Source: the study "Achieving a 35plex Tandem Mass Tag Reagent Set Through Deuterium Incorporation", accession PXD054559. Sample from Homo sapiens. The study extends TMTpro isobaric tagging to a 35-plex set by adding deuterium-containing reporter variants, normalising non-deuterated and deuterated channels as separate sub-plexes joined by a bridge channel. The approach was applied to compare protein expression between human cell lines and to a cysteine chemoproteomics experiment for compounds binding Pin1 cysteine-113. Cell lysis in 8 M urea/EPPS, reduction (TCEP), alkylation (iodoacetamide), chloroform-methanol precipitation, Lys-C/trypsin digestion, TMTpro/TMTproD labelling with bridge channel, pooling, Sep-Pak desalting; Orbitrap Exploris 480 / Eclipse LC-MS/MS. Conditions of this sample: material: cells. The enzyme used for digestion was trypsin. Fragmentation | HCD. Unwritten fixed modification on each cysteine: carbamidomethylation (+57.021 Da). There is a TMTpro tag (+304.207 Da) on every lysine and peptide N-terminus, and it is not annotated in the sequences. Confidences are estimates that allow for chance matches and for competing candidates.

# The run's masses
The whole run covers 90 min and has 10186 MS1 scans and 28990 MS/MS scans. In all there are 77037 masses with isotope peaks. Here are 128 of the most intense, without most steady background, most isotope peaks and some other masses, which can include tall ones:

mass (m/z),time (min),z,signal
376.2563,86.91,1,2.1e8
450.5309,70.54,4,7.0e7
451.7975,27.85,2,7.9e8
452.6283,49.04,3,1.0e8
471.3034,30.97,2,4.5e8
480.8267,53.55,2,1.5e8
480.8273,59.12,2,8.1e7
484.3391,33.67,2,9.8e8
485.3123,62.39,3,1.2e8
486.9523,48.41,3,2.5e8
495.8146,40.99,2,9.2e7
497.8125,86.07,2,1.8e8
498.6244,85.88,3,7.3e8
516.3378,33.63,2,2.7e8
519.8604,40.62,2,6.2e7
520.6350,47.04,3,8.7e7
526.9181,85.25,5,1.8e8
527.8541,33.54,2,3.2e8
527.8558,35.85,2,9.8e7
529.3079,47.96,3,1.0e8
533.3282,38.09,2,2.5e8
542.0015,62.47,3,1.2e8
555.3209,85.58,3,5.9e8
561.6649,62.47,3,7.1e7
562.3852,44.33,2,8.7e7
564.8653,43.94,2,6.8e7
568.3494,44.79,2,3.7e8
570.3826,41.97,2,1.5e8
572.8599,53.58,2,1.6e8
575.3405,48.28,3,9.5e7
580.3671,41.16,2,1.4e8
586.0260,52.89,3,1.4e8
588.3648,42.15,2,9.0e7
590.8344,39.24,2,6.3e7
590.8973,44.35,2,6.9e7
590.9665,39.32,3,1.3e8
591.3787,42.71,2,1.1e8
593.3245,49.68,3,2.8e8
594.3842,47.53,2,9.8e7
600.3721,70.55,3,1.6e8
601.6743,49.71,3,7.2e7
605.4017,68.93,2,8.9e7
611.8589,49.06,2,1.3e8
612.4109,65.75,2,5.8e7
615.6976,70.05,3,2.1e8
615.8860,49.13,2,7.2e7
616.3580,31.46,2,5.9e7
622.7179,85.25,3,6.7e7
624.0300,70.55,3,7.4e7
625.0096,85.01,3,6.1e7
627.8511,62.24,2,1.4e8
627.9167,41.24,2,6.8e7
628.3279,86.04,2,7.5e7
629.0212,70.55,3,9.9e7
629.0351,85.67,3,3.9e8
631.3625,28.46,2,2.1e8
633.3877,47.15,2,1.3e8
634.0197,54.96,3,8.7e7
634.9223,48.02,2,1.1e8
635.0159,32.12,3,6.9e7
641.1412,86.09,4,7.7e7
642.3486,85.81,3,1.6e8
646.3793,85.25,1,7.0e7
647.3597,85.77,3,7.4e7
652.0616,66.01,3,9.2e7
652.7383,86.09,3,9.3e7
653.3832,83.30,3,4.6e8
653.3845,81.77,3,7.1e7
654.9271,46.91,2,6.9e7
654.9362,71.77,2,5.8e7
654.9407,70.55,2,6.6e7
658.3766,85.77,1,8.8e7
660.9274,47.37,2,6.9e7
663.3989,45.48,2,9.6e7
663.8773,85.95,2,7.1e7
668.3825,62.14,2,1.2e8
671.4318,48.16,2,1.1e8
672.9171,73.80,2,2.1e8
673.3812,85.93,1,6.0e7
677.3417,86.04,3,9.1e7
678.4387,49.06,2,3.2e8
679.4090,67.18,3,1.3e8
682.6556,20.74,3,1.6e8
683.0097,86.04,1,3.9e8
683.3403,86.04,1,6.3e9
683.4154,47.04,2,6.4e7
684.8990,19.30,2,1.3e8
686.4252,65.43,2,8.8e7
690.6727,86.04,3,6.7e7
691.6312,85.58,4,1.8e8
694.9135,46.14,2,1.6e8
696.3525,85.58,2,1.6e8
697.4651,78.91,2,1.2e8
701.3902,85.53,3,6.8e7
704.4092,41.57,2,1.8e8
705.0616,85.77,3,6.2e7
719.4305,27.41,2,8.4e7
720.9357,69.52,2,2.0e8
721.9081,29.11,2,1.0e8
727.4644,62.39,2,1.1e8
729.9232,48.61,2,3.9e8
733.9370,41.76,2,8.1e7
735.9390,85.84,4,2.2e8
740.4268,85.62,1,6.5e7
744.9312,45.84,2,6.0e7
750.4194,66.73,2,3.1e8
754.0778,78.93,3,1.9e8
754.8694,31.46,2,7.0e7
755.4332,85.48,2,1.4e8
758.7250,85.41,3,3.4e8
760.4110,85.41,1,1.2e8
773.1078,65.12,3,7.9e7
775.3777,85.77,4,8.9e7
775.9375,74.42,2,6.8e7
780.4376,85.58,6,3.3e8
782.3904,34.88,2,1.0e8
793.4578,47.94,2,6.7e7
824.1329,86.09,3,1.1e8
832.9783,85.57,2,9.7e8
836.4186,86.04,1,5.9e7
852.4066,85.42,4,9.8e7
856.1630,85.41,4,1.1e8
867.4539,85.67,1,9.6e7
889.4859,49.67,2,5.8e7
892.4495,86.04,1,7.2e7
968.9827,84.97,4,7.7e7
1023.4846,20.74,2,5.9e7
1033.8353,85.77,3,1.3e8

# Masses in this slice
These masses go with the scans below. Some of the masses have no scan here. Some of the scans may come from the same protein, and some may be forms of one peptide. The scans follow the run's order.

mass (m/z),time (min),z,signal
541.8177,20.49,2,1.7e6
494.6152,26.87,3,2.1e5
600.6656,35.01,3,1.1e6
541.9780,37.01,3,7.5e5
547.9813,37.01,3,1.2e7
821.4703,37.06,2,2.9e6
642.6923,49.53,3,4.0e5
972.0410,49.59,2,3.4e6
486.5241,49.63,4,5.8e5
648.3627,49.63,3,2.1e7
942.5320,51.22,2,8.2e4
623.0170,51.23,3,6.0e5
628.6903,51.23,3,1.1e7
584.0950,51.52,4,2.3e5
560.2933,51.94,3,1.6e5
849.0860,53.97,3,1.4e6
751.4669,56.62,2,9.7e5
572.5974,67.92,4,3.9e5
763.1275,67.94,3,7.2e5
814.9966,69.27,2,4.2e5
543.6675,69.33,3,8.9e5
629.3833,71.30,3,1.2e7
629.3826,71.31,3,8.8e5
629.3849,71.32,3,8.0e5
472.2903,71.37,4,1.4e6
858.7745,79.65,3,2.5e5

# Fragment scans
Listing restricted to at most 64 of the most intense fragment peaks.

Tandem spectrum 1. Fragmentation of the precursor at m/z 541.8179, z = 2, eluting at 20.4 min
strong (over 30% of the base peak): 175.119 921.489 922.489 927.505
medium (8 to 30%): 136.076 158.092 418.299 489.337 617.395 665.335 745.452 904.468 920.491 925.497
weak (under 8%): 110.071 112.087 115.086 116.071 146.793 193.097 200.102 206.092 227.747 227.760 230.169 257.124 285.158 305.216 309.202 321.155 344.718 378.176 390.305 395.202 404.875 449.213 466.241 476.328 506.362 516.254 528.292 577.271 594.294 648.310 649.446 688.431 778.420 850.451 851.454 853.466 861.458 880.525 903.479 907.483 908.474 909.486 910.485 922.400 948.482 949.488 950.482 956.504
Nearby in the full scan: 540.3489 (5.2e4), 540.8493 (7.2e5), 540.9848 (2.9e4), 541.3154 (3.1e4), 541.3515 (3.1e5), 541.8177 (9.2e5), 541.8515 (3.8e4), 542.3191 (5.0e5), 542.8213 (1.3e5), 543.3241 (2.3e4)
Assignment: LAQAGYR (confidence 99%)
Source protein: Putative protein-lysine deacylase ABHD14B (ABHD14B, Q96IU4) (or a close relative)
Identified fragments: 112.09 -> immonium R-NH3, 136.08 -> immonium Y, 158.09 -> y1-NH3, 175.12 -> y1, 257.12 -> QAG internal, 305.22 -> whole tag, 321.16 -> y2-NH3, 378.18 -> y3-NH3, 390.31 -> a1, 395.20 -> y3, 418.30 -> b1, 449.21 -> y4-NH3, 466.24 -> y4, 489.34 -> b2, 577.27 -> y5-NH3, 594.29 -> y5, 617.40 -> b3, 648.31 -> y6-NH3, 665.34 -> y6, 688.43 -> b4, 745.45 -> b5

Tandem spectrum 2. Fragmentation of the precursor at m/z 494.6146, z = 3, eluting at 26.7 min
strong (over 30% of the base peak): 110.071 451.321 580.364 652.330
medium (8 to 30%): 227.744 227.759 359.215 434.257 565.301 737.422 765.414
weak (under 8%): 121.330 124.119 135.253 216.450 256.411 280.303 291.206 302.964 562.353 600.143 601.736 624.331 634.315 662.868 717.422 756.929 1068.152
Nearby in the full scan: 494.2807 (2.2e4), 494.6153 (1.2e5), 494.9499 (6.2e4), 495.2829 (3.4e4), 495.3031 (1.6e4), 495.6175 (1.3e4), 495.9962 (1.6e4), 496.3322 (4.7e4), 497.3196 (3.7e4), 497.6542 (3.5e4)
Assignment: EMSLHEK (confidence 99%)
Source protein: Transducin-like enhancer protein 1 (TLE1, Q04724)
Identified fragments: 110.07 -> immonium H, 359.22 -> y3(2+), 434.26 -> b1, 451.32 -> y1, 562.35 -> y2-H2O, 565.30 -> b2, 580.36 -> y2, 624.33 -> a3, 634.32 -> b3-H2O, 652.33 -> b3, 717.42 -> y3, 737.42 -> a4, 765.41 -> b4

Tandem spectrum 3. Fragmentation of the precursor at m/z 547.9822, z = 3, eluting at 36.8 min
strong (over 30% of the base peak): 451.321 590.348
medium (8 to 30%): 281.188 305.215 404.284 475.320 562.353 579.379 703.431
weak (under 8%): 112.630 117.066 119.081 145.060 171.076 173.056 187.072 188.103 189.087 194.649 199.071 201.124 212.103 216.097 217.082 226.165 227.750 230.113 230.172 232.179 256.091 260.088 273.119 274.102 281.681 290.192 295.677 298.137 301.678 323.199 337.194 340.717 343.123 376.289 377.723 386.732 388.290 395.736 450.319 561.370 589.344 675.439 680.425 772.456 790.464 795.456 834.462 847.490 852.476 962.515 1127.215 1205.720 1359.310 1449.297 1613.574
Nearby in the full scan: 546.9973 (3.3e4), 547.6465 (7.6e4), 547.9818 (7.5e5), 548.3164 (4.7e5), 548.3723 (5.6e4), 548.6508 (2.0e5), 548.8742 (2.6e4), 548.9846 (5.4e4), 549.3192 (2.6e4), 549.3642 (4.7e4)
Assignment: VADISGDTQK (confidence 99%)
Source protein: Staphylococcal nuclease domain-containing protein 1 (SND1, Q7KZF4)
Identified fragments: 117.07 -> SG-CO internal, 145.06 -> SG internal, 173.06 -> GD internal, 187.07 -> AD internal, 189.09 -> DT-CO internal, 199.07 -> DT-H2O internal, 201.12 -> IS internal, 212.10 -> TQ-H2O internal, 217.08 -> DT internal, 226.17 -> y1(2+), 230.11 -> TQ internal, 256.09 -> GDT-H2O internal, 260.09 -> SGD internal, 274.10 -> GDT internal, 281.68 -> y2-NH3(2+), 290.19 -> y2(2+), 305.22 -> whole tag, 340.72 -> y3(2+), 376.29 -> a1, 404.28 -> b1, 451.32 -> y1, 475.32 -> b2, 561.37 -> y2-H2O, 562.35 -> a3, 579.38 -> y2, 590.35 -> b3, 675.44 -> a4, 680.43 -> y3, 703.43 -> b4, 772.46 -> b5-H2O, 790.46 -> b5, 795.46 -> y4, 834.46 -> y5-H2O, 847.49 -> b6, 852.48 -> y5, 962.52 -> b7

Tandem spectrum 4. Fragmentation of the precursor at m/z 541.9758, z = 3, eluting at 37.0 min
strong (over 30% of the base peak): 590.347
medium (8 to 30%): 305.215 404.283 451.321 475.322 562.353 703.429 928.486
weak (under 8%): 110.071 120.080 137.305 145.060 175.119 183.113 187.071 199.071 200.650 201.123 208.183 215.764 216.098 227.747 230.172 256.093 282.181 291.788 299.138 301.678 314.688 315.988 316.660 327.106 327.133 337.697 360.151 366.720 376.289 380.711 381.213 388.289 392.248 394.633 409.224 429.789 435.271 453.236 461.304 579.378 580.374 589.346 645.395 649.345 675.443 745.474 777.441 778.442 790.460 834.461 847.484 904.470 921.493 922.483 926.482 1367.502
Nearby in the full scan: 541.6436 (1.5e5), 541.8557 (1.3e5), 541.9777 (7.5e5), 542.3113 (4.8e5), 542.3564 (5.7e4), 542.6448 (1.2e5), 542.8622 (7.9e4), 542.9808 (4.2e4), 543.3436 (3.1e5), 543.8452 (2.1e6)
Compared with scan 3, this peptide measures about 18.02 Da lighter. Recurring here: that scan's b1, b2, b3, b4, b5, b6, y1 and y2. Shifted by that mass: scan 3's y4 to 777.44, y5 to 834.46.
Assignment: VADISGDT[-18.0106]QK (confidence 75%); or VADISGD[-18.0106]TQK (confidence 15%)
Source protein: Staphylococcal nuclease domain-containing protein 1 (SND1, Q7KZF4)
Identified fragments for the first candidate: 145.06 -> SG internal, 183.11 -> IS-H2O internal, 187.07 -> AD internal, 199.07 -> DT[-18.0106] internal, 201.12 -> IS internal, 256.09 -> GDT[-18.0106] internal, 305.22 -> whole tag, 376.29 -> a1, 380.71 -> y4-NH3(2+), 404.28 -> b1, 409.22 -> y5-NH3(2+), 451.32 -> y1, 475.32 -> b2, 562.35 -> a3, 579.38 -> y2, 590.35 -> b3, 645.40 -> y3-NH3, 703.43 -> b4, 777.44 -> y4, 790.46 -> b5, 834.46 -> y5, 847.48 -> b6, 904.47 -> y6-NH3, 921.49 -> y6

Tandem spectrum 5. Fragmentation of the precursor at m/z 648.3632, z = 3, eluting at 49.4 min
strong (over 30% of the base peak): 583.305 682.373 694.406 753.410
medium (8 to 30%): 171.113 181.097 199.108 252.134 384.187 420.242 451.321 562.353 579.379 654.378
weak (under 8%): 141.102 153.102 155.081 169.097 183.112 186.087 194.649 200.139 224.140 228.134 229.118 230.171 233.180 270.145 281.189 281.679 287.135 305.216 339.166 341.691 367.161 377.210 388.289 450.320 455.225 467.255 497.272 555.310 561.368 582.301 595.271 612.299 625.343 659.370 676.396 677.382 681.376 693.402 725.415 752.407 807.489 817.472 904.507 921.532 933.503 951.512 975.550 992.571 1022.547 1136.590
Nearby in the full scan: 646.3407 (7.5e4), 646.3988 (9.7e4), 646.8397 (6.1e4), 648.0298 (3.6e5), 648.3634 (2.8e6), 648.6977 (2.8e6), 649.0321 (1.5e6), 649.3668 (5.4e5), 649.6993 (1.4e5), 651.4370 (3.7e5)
Assignment: DYVAPTANLDQK (confidence 99%)
Source protein: Staphylococcal nuclease domain-containing protein 1 (SND1, Q7KZF4)
Identified fragments: 141.10 -> AP-CO internal, 169.10 -> AP internal, 171.11 -> VA internal, 181.10 -> PT-H2O internal, 186.09 -> AN internal, 199.11 -> PT internal, 200.14 -> NL-CO internal, 228.13 -> NL internal, 229.12 -> LD internal, 252.13 -> APT-H2O internal, 270.15 -> APT internal, 281.68 -> y2-NH3(2+), 287.14 -> TAN internal, 305.22 -> whole tag, 384.19 -> PTAN internal, 420.24 -> b1, 451.32 -> y1, 497.27 -> PTANL internal, 555.31 -> a2, 561.37 -> y2-H2O, 562.35 -> y2-NH3, 579.38 -> y2, 583.31 -> b2, 612.30 -> PTANLD internal, 654.38 -> a3, 676.40 -> y3-H2O, 677.38 -> y3-NH3, 682.37 -> b3, 694.41 -> y3, 725.42 -> a4, 753.41 -> b4, 807.49 -> y4, 904.51 -> y5-NH3, 921.53 -> y5, 933.50 -> b6-H2O, 951.51 -> b6, 975.55 -> y6-NH3, 992.57 -> y6, 1022.55 -> b7, 1136.59 -> b8

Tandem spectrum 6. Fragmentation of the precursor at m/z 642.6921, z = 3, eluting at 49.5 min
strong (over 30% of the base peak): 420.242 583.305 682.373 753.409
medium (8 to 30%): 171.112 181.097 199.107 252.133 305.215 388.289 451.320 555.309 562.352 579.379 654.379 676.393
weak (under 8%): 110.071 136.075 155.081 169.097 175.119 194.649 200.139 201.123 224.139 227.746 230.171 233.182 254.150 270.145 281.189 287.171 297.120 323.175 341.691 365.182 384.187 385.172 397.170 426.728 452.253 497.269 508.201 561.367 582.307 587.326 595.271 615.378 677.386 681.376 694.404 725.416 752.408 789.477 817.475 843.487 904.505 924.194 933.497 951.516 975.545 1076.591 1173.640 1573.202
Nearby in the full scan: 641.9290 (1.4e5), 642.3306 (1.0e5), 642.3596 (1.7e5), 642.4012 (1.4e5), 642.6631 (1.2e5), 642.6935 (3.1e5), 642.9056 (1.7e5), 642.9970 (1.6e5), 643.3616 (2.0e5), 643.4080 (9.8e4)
Assignment: DYVAPTAN[-17.0265]LDQK (confidence 40%); or another sequence or form (confidence 60%)
Source protein: Staphylococcal nuclease domain-containing protein 1 (SND1, Q7KZF4), if the peptide is right
Identified fragments: 136.08 -> immonium Y, 169.10 -> AP internal, 171.11 -> VA internal, 181.10 -> PT-H2O internal, 199.11 -> PT internal, 252.13 -> APT-H2O internal, 270.15 -> APT internal, 305.22 -> whole tag, 397.17 -> AN[-17.0265]LD internal, 420.24 -> b1, 451.32 -> y1, 555.31 -> a2, 561.37 -> y2-H2O, 562.35 -> y2-NH3, 579.38 -> y2, 583.31 -> b2, 587.33 -> y8(2+), 595.27 -> PTAN[-17.0265]LD internal, 654.38 -> a3, 676.39 -> y3-H2O, 677.39 -> y3-NH3, 682.37 -> b3, 694.40 -> y3, 725.42 -> a4, 753.41 -> b4, 789.48 -> y4-H2O, 904.51 -> y5, 933.50 -> b6-H2O, 951.52 -> b6, 975.55 -> y6, 1076.59 -> y7, 1173.64 -> y8

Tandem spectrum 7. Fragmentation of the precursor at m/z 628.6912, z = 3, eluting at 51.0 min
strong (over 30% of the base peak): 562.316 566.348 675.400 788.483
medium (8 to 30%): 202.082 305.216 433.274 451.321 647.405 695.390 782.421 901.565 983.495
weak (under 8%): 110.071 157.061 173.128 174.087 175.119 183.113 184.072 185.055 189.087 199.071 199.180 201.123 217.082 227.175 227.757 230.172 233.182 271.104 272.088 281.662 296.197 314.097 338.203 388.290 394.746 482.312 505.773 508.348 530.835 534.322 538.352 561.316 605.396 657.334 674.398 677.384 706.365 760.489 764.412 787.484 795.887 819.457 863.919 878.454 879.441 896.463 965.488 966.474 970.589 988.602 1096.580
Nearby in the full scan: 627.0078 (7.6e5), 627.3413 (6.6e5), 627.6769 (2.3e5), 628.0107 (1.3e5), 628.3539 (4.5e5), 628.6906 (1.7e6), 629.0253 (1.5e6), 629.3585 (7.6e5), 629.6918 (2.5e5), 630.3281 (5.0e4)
Assignment: QELILSNSEDK (confidence 99%)
Source protein: Coatomer subunit alpha (COPA, P53621)
Identified fragments: 173.13 -> LS-CO internal, 174.09 -> SN-CO internal, 183.11 -> LS-H2O internal, 184.07 -> SN-H2O internal, 189.09 -> SE-CO internal, 199.07 -> SE-H2O internal, 199.18 -> LI-CO internal, 201.12 -> LS internal, 202.08 -> SN internal, 217.08 -> SE internal, 227.18 -> LI internal, 305.22 -> whole tag, 433.27 -> b1, 451.32 -> y1, 534.32 -> a2, 562.32 -> b2, 566.35 -> y2, 647.41 -> a3, 675.40 -> b3, 677.38 -> y3-H2O, 695.39 -> y3, 760.49 -> a4, 764.41 -> y4-H2O, 782.42 -> y4, 788.48 -> b4, 878.45 -> y5-H2O, 879.44 -> y5-NH3, 896.46 -> y5, 901.57 -> b5, 965.49 -> y6-H2O, 966.47 -> y6-NH3, 970.59 -> b6-H2O, 983.50 -> y6, 988.60 -> b6, 1096.58 -> y7

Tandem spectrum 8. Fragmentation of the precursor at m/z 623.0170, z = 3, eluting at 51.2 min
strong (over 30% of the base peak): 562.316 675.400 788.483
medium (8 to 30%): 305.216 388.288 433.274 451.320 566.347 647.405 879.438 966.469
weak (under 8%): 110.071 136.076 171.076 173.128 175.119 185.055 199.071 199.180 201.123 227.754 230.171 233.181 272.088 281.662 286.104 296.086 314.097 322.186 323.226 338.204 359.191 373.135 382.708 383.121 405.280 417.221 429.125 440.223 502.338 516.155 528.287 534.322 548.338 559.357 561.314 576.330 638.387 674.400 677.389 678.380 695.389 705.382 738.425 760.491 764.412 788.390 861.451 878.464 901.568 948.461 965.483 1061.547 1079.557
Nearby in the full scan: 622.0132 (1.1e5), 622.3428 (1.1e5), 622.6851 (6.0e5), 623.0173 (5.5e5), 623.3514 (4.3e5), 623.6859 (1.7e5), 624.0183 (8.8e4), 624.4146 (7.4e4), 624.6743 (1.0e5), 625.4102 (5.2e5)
Relative to scan 7, the neutral mass is about 17.02 Da lighter. The peaks in common include that scan's b1, b2, b3, b4, b5, y1, y2 and y3. Shifted by that mass: scan 7's y5 to 879.44, y6 to 966.47, y7 to 1079.56.
Assignment: QELILSN[-17.0265]SEDK (confidence 75%); or another sequence or form (confidence 25%)
Source protein: Coatomer subunit alpha (COPA, P53621), if the peptide is right
Identified fragments: 173.13 -> LS-CO internal, 185.06 -> SN[-17.0265] internal, 201.12 -> LS internal, 272.09 -> SN[-17.0265]S internal, 296.09 -> N[-17.0265]SE-H2O internal, 305.22 -> whole tag, 314.10 -> N[-17.0265]SE internal, 382.71 -> y4-H2O(2+), 405.28 -> a1, 429.13 -> N[-17.0265]SED internal, 433.27 -> b1, 440.22 -> y5(2+), 451.32 -> y1, 534.32 -> a2, 548.34 -> y2-H2O, 562.32 -> b2, 566.35 -> y2, 647.41 -> a3, 675.40 -> b3, 695.39 -> y3, 760.49 -> a4, 764.41 -> y4-H2O, 788.48 -> b4, 879.44 -> y5, 901.57 -> b5, 948.46 -> y6-H2O, 966.47 -> y6, 1061.55 -> y7-H2O, 1079.56 -> y7

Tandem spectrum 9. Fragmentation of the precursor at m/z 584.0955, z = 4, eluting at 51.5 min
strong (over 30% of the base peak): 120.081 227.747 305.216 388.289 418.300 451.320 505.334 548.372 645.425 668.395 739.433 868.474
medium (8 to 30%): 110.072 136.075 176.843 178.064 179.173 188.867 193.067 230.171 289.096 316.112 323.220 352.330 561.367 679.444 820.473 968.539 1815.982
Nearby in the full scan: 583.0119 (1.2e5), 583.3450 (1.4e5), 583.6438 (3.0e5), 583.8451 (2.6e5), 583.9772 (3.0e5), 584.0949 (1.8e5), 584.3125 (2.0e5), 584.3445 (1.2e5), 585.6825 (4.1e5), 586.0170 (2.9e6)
Assignment: LSYAEVCQKPPK with an M+1 precursor (confidence 99%)
Source protein: La-related protein 4 (LARP4, Q71RC2)
Identified fragments: 136.08 -> immonium Y, 289.10 -> CQ internal, 305.22 -> whole tag, 323.22 -> y3(2+), 418.30 -> b1, 451.32 -> y1, 505.33 -> b2, 548.37 -> y2, 561.37 -> QK internal, 645.43 -> y3, 668.40 -> b3, 739.43 -> b4, 820.47 -> VCQK internal, 868.47 -> b5

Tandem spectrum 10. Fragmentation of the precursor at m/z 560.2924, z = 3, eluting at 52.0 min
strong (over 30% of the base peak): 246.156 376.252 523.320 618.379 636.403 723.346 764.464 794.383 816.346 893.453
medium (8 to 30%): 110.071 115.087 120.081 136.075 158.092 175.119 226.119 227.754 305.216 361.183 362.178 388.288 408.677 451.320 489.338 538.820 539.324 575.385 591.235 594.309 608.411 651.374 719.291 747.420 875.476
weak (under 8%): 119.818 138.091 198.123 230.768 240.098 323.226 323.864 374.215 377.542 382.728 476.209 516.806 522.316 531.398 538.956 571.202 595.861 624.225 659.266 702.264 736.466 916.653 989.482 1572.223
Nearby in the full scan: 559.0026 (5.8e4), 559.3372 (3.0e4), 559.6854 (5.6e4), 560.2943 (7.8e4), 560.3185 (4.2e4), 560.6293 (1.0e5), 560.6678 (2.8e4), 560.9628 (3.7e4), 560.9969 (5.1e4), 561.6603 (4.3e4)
Assignment: AFIQVPQDDDAR (confidence 90%)
Source protein: Staphylococcal nuclease domain-containing protein 1 (SND1, Q7KZF4)
Identified fragments: 120.08 -> immonium F, 158.09 -> y1-NH3, 175.12 -> y1, 198.12 -> PQ-CO internal, 226.12 -> PQ internal, 246.16 -> y2, 305.22 -> whole tag, 361.18 -> y3, 376.25 -> b1, 408.68 -> y7(2+), 476.21 -> y4, 523.32 -> b2, 571.20 -> PQDDD internal, 591.24 -> y5, 608.41 -> a3, 636.40 -> b3, 702.26 -> y6-NH3, 719.29 -> y6, 736.47 -> a4, 764.46 -> b4, 816.35 -> y7

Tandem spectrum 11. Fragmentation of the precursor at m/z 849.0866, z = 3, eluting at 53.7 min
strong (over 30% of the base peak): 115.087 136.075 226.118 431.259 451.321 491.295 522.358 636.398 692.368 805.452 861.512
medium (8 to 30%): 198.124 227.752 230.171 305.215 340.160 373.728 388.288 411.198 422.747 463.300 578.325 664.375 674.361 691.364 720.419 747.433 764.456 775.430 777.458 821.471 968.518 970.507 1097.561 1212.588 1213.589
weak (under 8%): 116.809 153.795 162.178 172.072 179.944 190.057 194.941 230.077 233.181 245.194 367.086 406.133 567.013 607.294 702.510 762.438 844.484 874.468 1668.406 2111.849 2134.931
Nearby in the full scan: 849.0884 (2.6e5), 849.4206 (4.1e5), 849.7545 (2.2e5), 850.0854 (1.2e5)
Assignment: WSNIYEDNGDDAPQNAK (confidence 99%)
Source protein: UPF0690 protein C1orf52 (C1orf52, Q8N6N3)
Identified fragments: 136.08 -> immonium Y, 172.07 -> NG internal, 198.12 -> PQ-CO internal, 226.12 -> PQ internal, 230.08 -> DN internal, 305.22 -> whole tag, 340.16 -> PQN internal, 411.20 -> APQN internal, 422.75 -> y5-NH3(2+), 431.26 -> y5(2+), 451.32 -> y1, 463.30 -> a1, 491.30 -> b1, 522.36 -> y2, 578.33 -> b2, 636.40 -> y3, 664.38 -> a3, 674.36 -> b3-H2O, 692.37 -> b3, 747.43 -> y4-NH3, 764.46 -> y4, 777.46 -> a4, 805.45 -> b4, 844.48 -> y5-NH3, 861.51 -> y5, 968.52 -> b5, 1097.56 -> b6, 1212.59 -> b7

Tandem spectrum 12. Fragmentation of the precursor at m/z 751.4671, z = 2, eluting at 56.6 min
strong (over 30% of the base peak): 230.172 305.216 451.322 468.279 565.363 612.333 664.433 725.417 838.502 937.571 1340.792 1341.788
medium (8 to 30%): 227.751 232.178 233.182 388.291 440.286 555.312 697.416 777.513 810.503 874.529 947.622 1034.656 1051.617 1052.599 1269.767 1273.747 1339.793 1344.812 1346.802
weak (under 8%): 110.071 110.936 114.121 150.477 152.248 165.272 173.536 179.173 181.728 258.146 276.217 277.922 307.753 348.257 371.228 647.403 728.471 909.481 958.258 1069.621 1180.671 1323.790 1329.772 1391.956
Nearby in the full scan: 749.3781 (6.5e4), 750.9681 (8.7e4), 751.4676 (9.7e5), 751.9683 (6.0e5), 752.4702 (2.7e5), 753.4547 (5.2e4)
Assignment: YSGLIVNK (confidence 99%)
Source protein: Dipeptidyl peptidase 9 (DPP9, Q86TI2)
Identified fragments: 258.15 -> SGL internal, 305.22 -> whole tag, 371.23 -> SGLI internal, 440.29 -> a1, 451.32 -> y1, 468.28 -> b1, 555.31 -> b2, 565.36 -> y2, 612.33 -> b3, 647.40 -> y3-NH3, 664.43 -> y3, 725.42 -> b4, 777.51 -> y4, 810.50 -> a5, 838.50 -> b5, 937.57 -> b6, 947.62 -> y6, 1034.66 -> y7, 1051.62 -> b7

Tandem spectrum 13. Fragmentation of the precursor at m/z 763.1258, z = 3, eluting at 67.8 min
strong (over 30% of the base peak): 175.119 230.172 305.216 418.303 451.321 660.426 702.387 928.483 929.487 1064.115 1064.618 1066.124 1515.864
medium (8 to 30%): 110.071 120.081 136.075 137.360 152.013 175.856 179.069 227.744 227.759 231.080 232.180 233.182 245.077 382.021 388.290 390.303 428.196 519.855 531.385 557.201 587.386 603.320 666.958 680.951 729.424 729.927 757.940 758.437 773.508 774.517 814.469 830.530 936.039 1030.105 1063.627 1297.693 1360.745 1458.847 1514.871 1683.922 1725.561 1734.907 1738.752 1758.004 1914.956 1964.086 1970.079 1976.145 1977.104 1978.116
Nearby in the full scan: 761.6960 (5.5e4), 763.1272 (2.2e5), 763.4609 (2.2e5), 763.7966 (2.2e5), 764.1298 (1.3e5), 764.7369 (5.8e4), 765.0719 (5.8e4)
Assignment: LLELGPKPEVAQQTR (confidence 99%)
Source protein: Coatomer subunit alpha (COPA, P53621)
Identified fragments: 175.12 -> y1, 305.22 -> whole tag, 390.30 -> a1, 418.30 -> b1, 531.39 -> b2, 587.39 -> GPK internal, 603.32 -> y5, 660.43 -> b3, 702.39 -> y6, 729.42 -> y10(2+), 729.93 -> y10(2+) iso1, 757.94 -> y11(2+), 773.51 -> b4, 814.47 -> y12(2+), 830.53 -> b5, 928.48 -> y8, 929.49 -> y8 iso1, 1514.87 -> y11

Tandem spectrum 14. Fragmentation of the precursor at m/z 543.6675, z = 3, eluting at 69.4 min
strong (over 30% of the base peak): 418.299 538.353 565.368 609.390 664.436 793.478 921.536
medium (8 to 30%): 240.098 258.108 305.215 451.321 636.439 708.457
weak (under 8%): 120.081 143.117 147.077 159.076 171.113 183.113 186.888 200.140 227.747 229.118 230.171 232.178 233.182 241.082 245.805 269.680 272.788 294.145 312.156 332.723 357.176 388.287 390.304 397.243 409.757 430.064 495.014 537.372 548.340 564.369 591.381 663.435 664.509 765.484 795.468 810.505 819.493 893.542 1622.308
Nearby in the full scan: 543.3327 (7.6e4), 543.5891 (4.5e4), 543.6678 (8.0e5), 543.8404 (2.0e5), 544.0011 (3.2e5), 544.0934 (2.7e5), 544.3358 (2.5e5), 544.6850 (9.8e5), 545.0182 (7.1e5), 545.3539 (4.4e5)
Assignment: LFVEQVASK (confidence 99%)
Source protein: La-related protein 4 (LARP4, Q71RC2)
Identified fragments: 120.08 -> immonium F, 143.12 -> VA-CO internal, 159.08 -> AS internal, 171.11 -> VA internal, 229.12 -> VE internal, 240.10 -> EQ-H2O internal, 258.11 -> EQ internal, 269.68 -> y2(2+), 305.22 -> whole tag, 357.18 -> VEQ internal, 390.30 -> a1, 409.76 -> y5-H2O(2+), 418.30 -> b1, 451.32 -> y1, 537.37 -> a2, 538.35 -> y2, 565.37 -> b2, 591.38 -> y3-H2O, 609.39 -> y3, 636.44 -> a3, 664.44 -> b3, 708.46 -> y4, 765.48 -> a4, 793.48 -> b4, 819.49 -> y5-NH3, 893.54 -> a5, 921.54 -> b5

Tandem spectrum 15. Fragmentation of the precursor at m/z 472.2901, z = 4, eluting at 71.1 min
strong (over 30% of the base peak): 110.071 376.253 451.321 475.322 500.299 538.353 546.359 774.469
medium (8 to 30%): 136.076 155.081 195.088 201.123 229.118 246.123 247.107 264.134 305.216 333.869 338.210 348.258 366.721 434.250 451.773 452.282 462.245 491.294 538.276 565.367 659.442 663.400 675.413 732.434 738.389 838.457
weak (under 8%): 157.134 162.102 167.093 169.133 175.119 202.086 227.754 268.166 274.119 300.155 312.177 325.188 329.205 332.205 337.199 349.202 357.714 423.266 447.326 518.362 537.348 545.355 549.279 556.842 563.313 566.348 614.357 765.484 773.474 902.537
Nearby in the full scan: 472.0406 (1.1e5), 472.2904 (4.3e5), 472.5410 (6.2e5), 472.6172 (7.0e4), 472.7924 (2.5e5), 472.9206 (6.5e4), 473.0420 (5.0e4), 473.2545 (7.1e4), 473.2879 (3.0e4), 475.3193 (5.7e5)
Assignment: AVAIDLPGLGHSK (confidence 99%)
Source protein: Putative protein-lysine deacylase ABHD14B (ABHD14B, Q96IU4)
Identified fragments: 110.07 -> immonium H, 155.08 -> PG internal, 167.09 -> GH-CO internal, 195.09 -> GH internal, 201.12 -> ID-CO internal, 229.12 -> ID internal, 268.17 -> LPG internal, 300.16 -> AID internal, 305.22 -> whole tag, 325.19 -> PGLG internal, 329.21 -> y3-H2O(2+), 333.87 -> y7(3+), 338.21 -> y3(2+), 348.26 -> a1, 357.71 -> y4-H2O(2+), 366.72 -> y4(2+), 376.25 -> b1, 423.27 -> y5(2+), 447.33 -> a2, 451.32 -> y1, 451.77 -> y6(2+), 462.25 -> PGLGH internal, 475.32 -> b2, 491.29 -> y7-H2O(2+), 500.30 -> y7(2+), 518.36 -> a3, 538.35 -> y2, 546.36 -> b3, 549.28 -> PGLGHS internal, 556.84 -> y8(2+), 614.36 -> y9(2+), 659.44 -> b4, 675.41 -> y3, 732.43 -> y4, 774.47 -> b5, 902.54 -> y6

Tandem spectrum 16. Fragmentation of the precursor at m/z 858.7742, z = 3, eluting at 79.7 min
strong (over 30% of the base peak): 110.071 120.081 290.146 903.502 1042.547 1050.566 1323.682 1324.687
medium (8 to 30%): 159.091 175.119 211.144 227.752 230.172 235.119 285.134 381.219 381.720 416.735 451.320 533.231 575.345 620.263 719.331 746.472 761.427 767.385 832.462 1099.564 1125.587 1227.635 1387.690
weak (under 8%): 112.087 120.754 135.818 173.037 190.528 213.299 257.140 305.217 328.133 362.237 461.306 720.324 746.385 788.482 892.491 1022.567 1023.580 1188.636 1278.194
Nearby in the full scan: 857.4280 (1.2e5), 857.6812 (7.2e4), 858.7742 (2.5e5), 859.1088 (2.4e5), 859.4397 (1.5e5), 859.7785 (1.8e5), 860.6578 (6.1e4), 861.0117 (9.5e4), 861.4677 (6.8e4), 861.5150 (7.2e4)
Assignment: GVNWAAFHPTM[+15.9949]PLIVSGADDR (confidence 99%)
Source protein: Coatomer subunit alpha (COPA, P53621)
Identified fragments: 110.07 -> immonium H, 112.09 -> immonium R-NH3, 120.08 -> immonium F, 159.09 -> immonium W, 175.12 -> y1, 211.14 -> PL internal, 235.12 -> HP internal, 257.14 -> FH-CO internal, 285.13 -> FH internal, 290.15 -> y2, 362.24 -> b1, 461.31 -> b2, 533.23 -> y5, 575.35 -> b3, 620.26 -> y6, 719.33 -> y7, 761.43 -> b4, 832.46 -> b5, 903.50 -> b6, 1022.57 -> a7, 1023.58 -> a7 iso1, 1042.55 -> y10, 1050.57 -> b7, 1125.59 -> y11-CH4SO, 1323.68 -> y13-CH4SO, 1324.69 -> y13-CH4SO iso1, 1387.69 -> y13

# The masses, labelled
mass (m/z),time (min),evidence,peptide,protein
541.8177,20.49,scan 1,LAQAGYR,ABHD14B (or a close relative)
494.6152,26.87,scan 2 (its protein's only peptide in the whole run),EMSLHEK,TLE1 (rests on one peptide)
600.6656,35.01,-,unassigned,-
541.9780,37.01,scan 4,VADISGDT[-18.0106]QK (site uncertain),SND1
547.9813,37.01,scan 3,VADISGDTQK,SND1
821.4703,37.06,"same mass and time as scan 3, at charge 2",VADISGDTQK,SND1
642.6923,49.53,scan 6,DYVAPTAN[-17.0265]LDQK (only a guess),"SND1, if the peptide is right"
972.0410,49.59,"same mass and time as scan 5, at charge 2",DYVAPTANLDQK,SND1
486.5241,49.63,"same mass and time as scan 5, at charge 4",DYVAPTANLDQK,SND1
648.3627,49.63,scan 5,DYVAPTANLDQK,SND1
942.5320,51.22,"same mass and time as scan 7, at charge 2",QELILSNSEDK,COPA
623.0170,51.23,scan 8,QELILSN[-17.0265]SEDK (uncertain),"COPA, if the peptide is right"
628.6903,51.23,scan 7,QELILSNSEDK,COPA
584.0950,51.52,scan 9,LSYAEVCQKPPK with an M+1 precursor,LARP4
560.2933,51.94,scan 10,AFIQVPQDDDAR,SND1
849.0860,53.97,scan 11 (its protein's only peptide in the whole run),WSNIYEDNGDDAPQNAK,C1orf52 (rests on one peptide)
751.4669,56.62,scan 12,YSGLIVNK,DPP9
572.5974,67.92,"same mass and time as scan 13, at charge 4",LLELGPKPEVAQQTR,COPA
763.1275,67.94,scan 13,LLELGPKPEVAQQTR,COPA
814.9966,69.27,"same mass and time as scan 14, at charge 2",LFVEQVASK,LARP4
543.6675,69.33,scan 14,LFVEQVASK,LARP4
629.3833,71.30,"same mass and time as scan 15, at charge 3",AVAIDLPGLGHSK,ABHD14B
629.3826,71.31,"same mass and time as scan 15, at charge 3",AVAIDLPGLGHSK,ABHD14B
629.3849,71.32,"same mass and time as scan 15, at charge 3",AVAIDLPGLGHSK,ABHD14B
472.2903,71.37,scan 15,AVAIDLPGLGHSK,ABHD14B
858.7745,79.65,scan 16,GVNWAAFHPTM[+15.9949]PLIVSGADDR,COPA

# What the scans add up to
- Scans 1 and 15: 2 peptides of Putative protein-lysine deacylase ABHD14B (ABHD14B, Q96IU4). These scans cover residues 57-76 of its 210 residues. 1 of the peptides could also come from a close relative.
- Scans 3, 4, 5 and 10: 3 peptides of Staphylococcal nuclease domain-containing protein 1 (SND1, Q7KZF4). These scans cover residues 328-339, 504-513 and 799-810 of its 910 residues. Scan 6 may belong here too.
- Scans 7, 13 and 16: 3 peptides of Coatomer subunit alpha (COPA, P53621). These scans cover residues 207-227, 261-271 and 1128-1142 of its 1224 residues. Scan 8 may belong here too.
- Scans 9 and 14: 2 peptides of La-related protein 4 (LARP4, Q71RC2). These scans cover residues 3-11 and 617-628 of its 724 residues.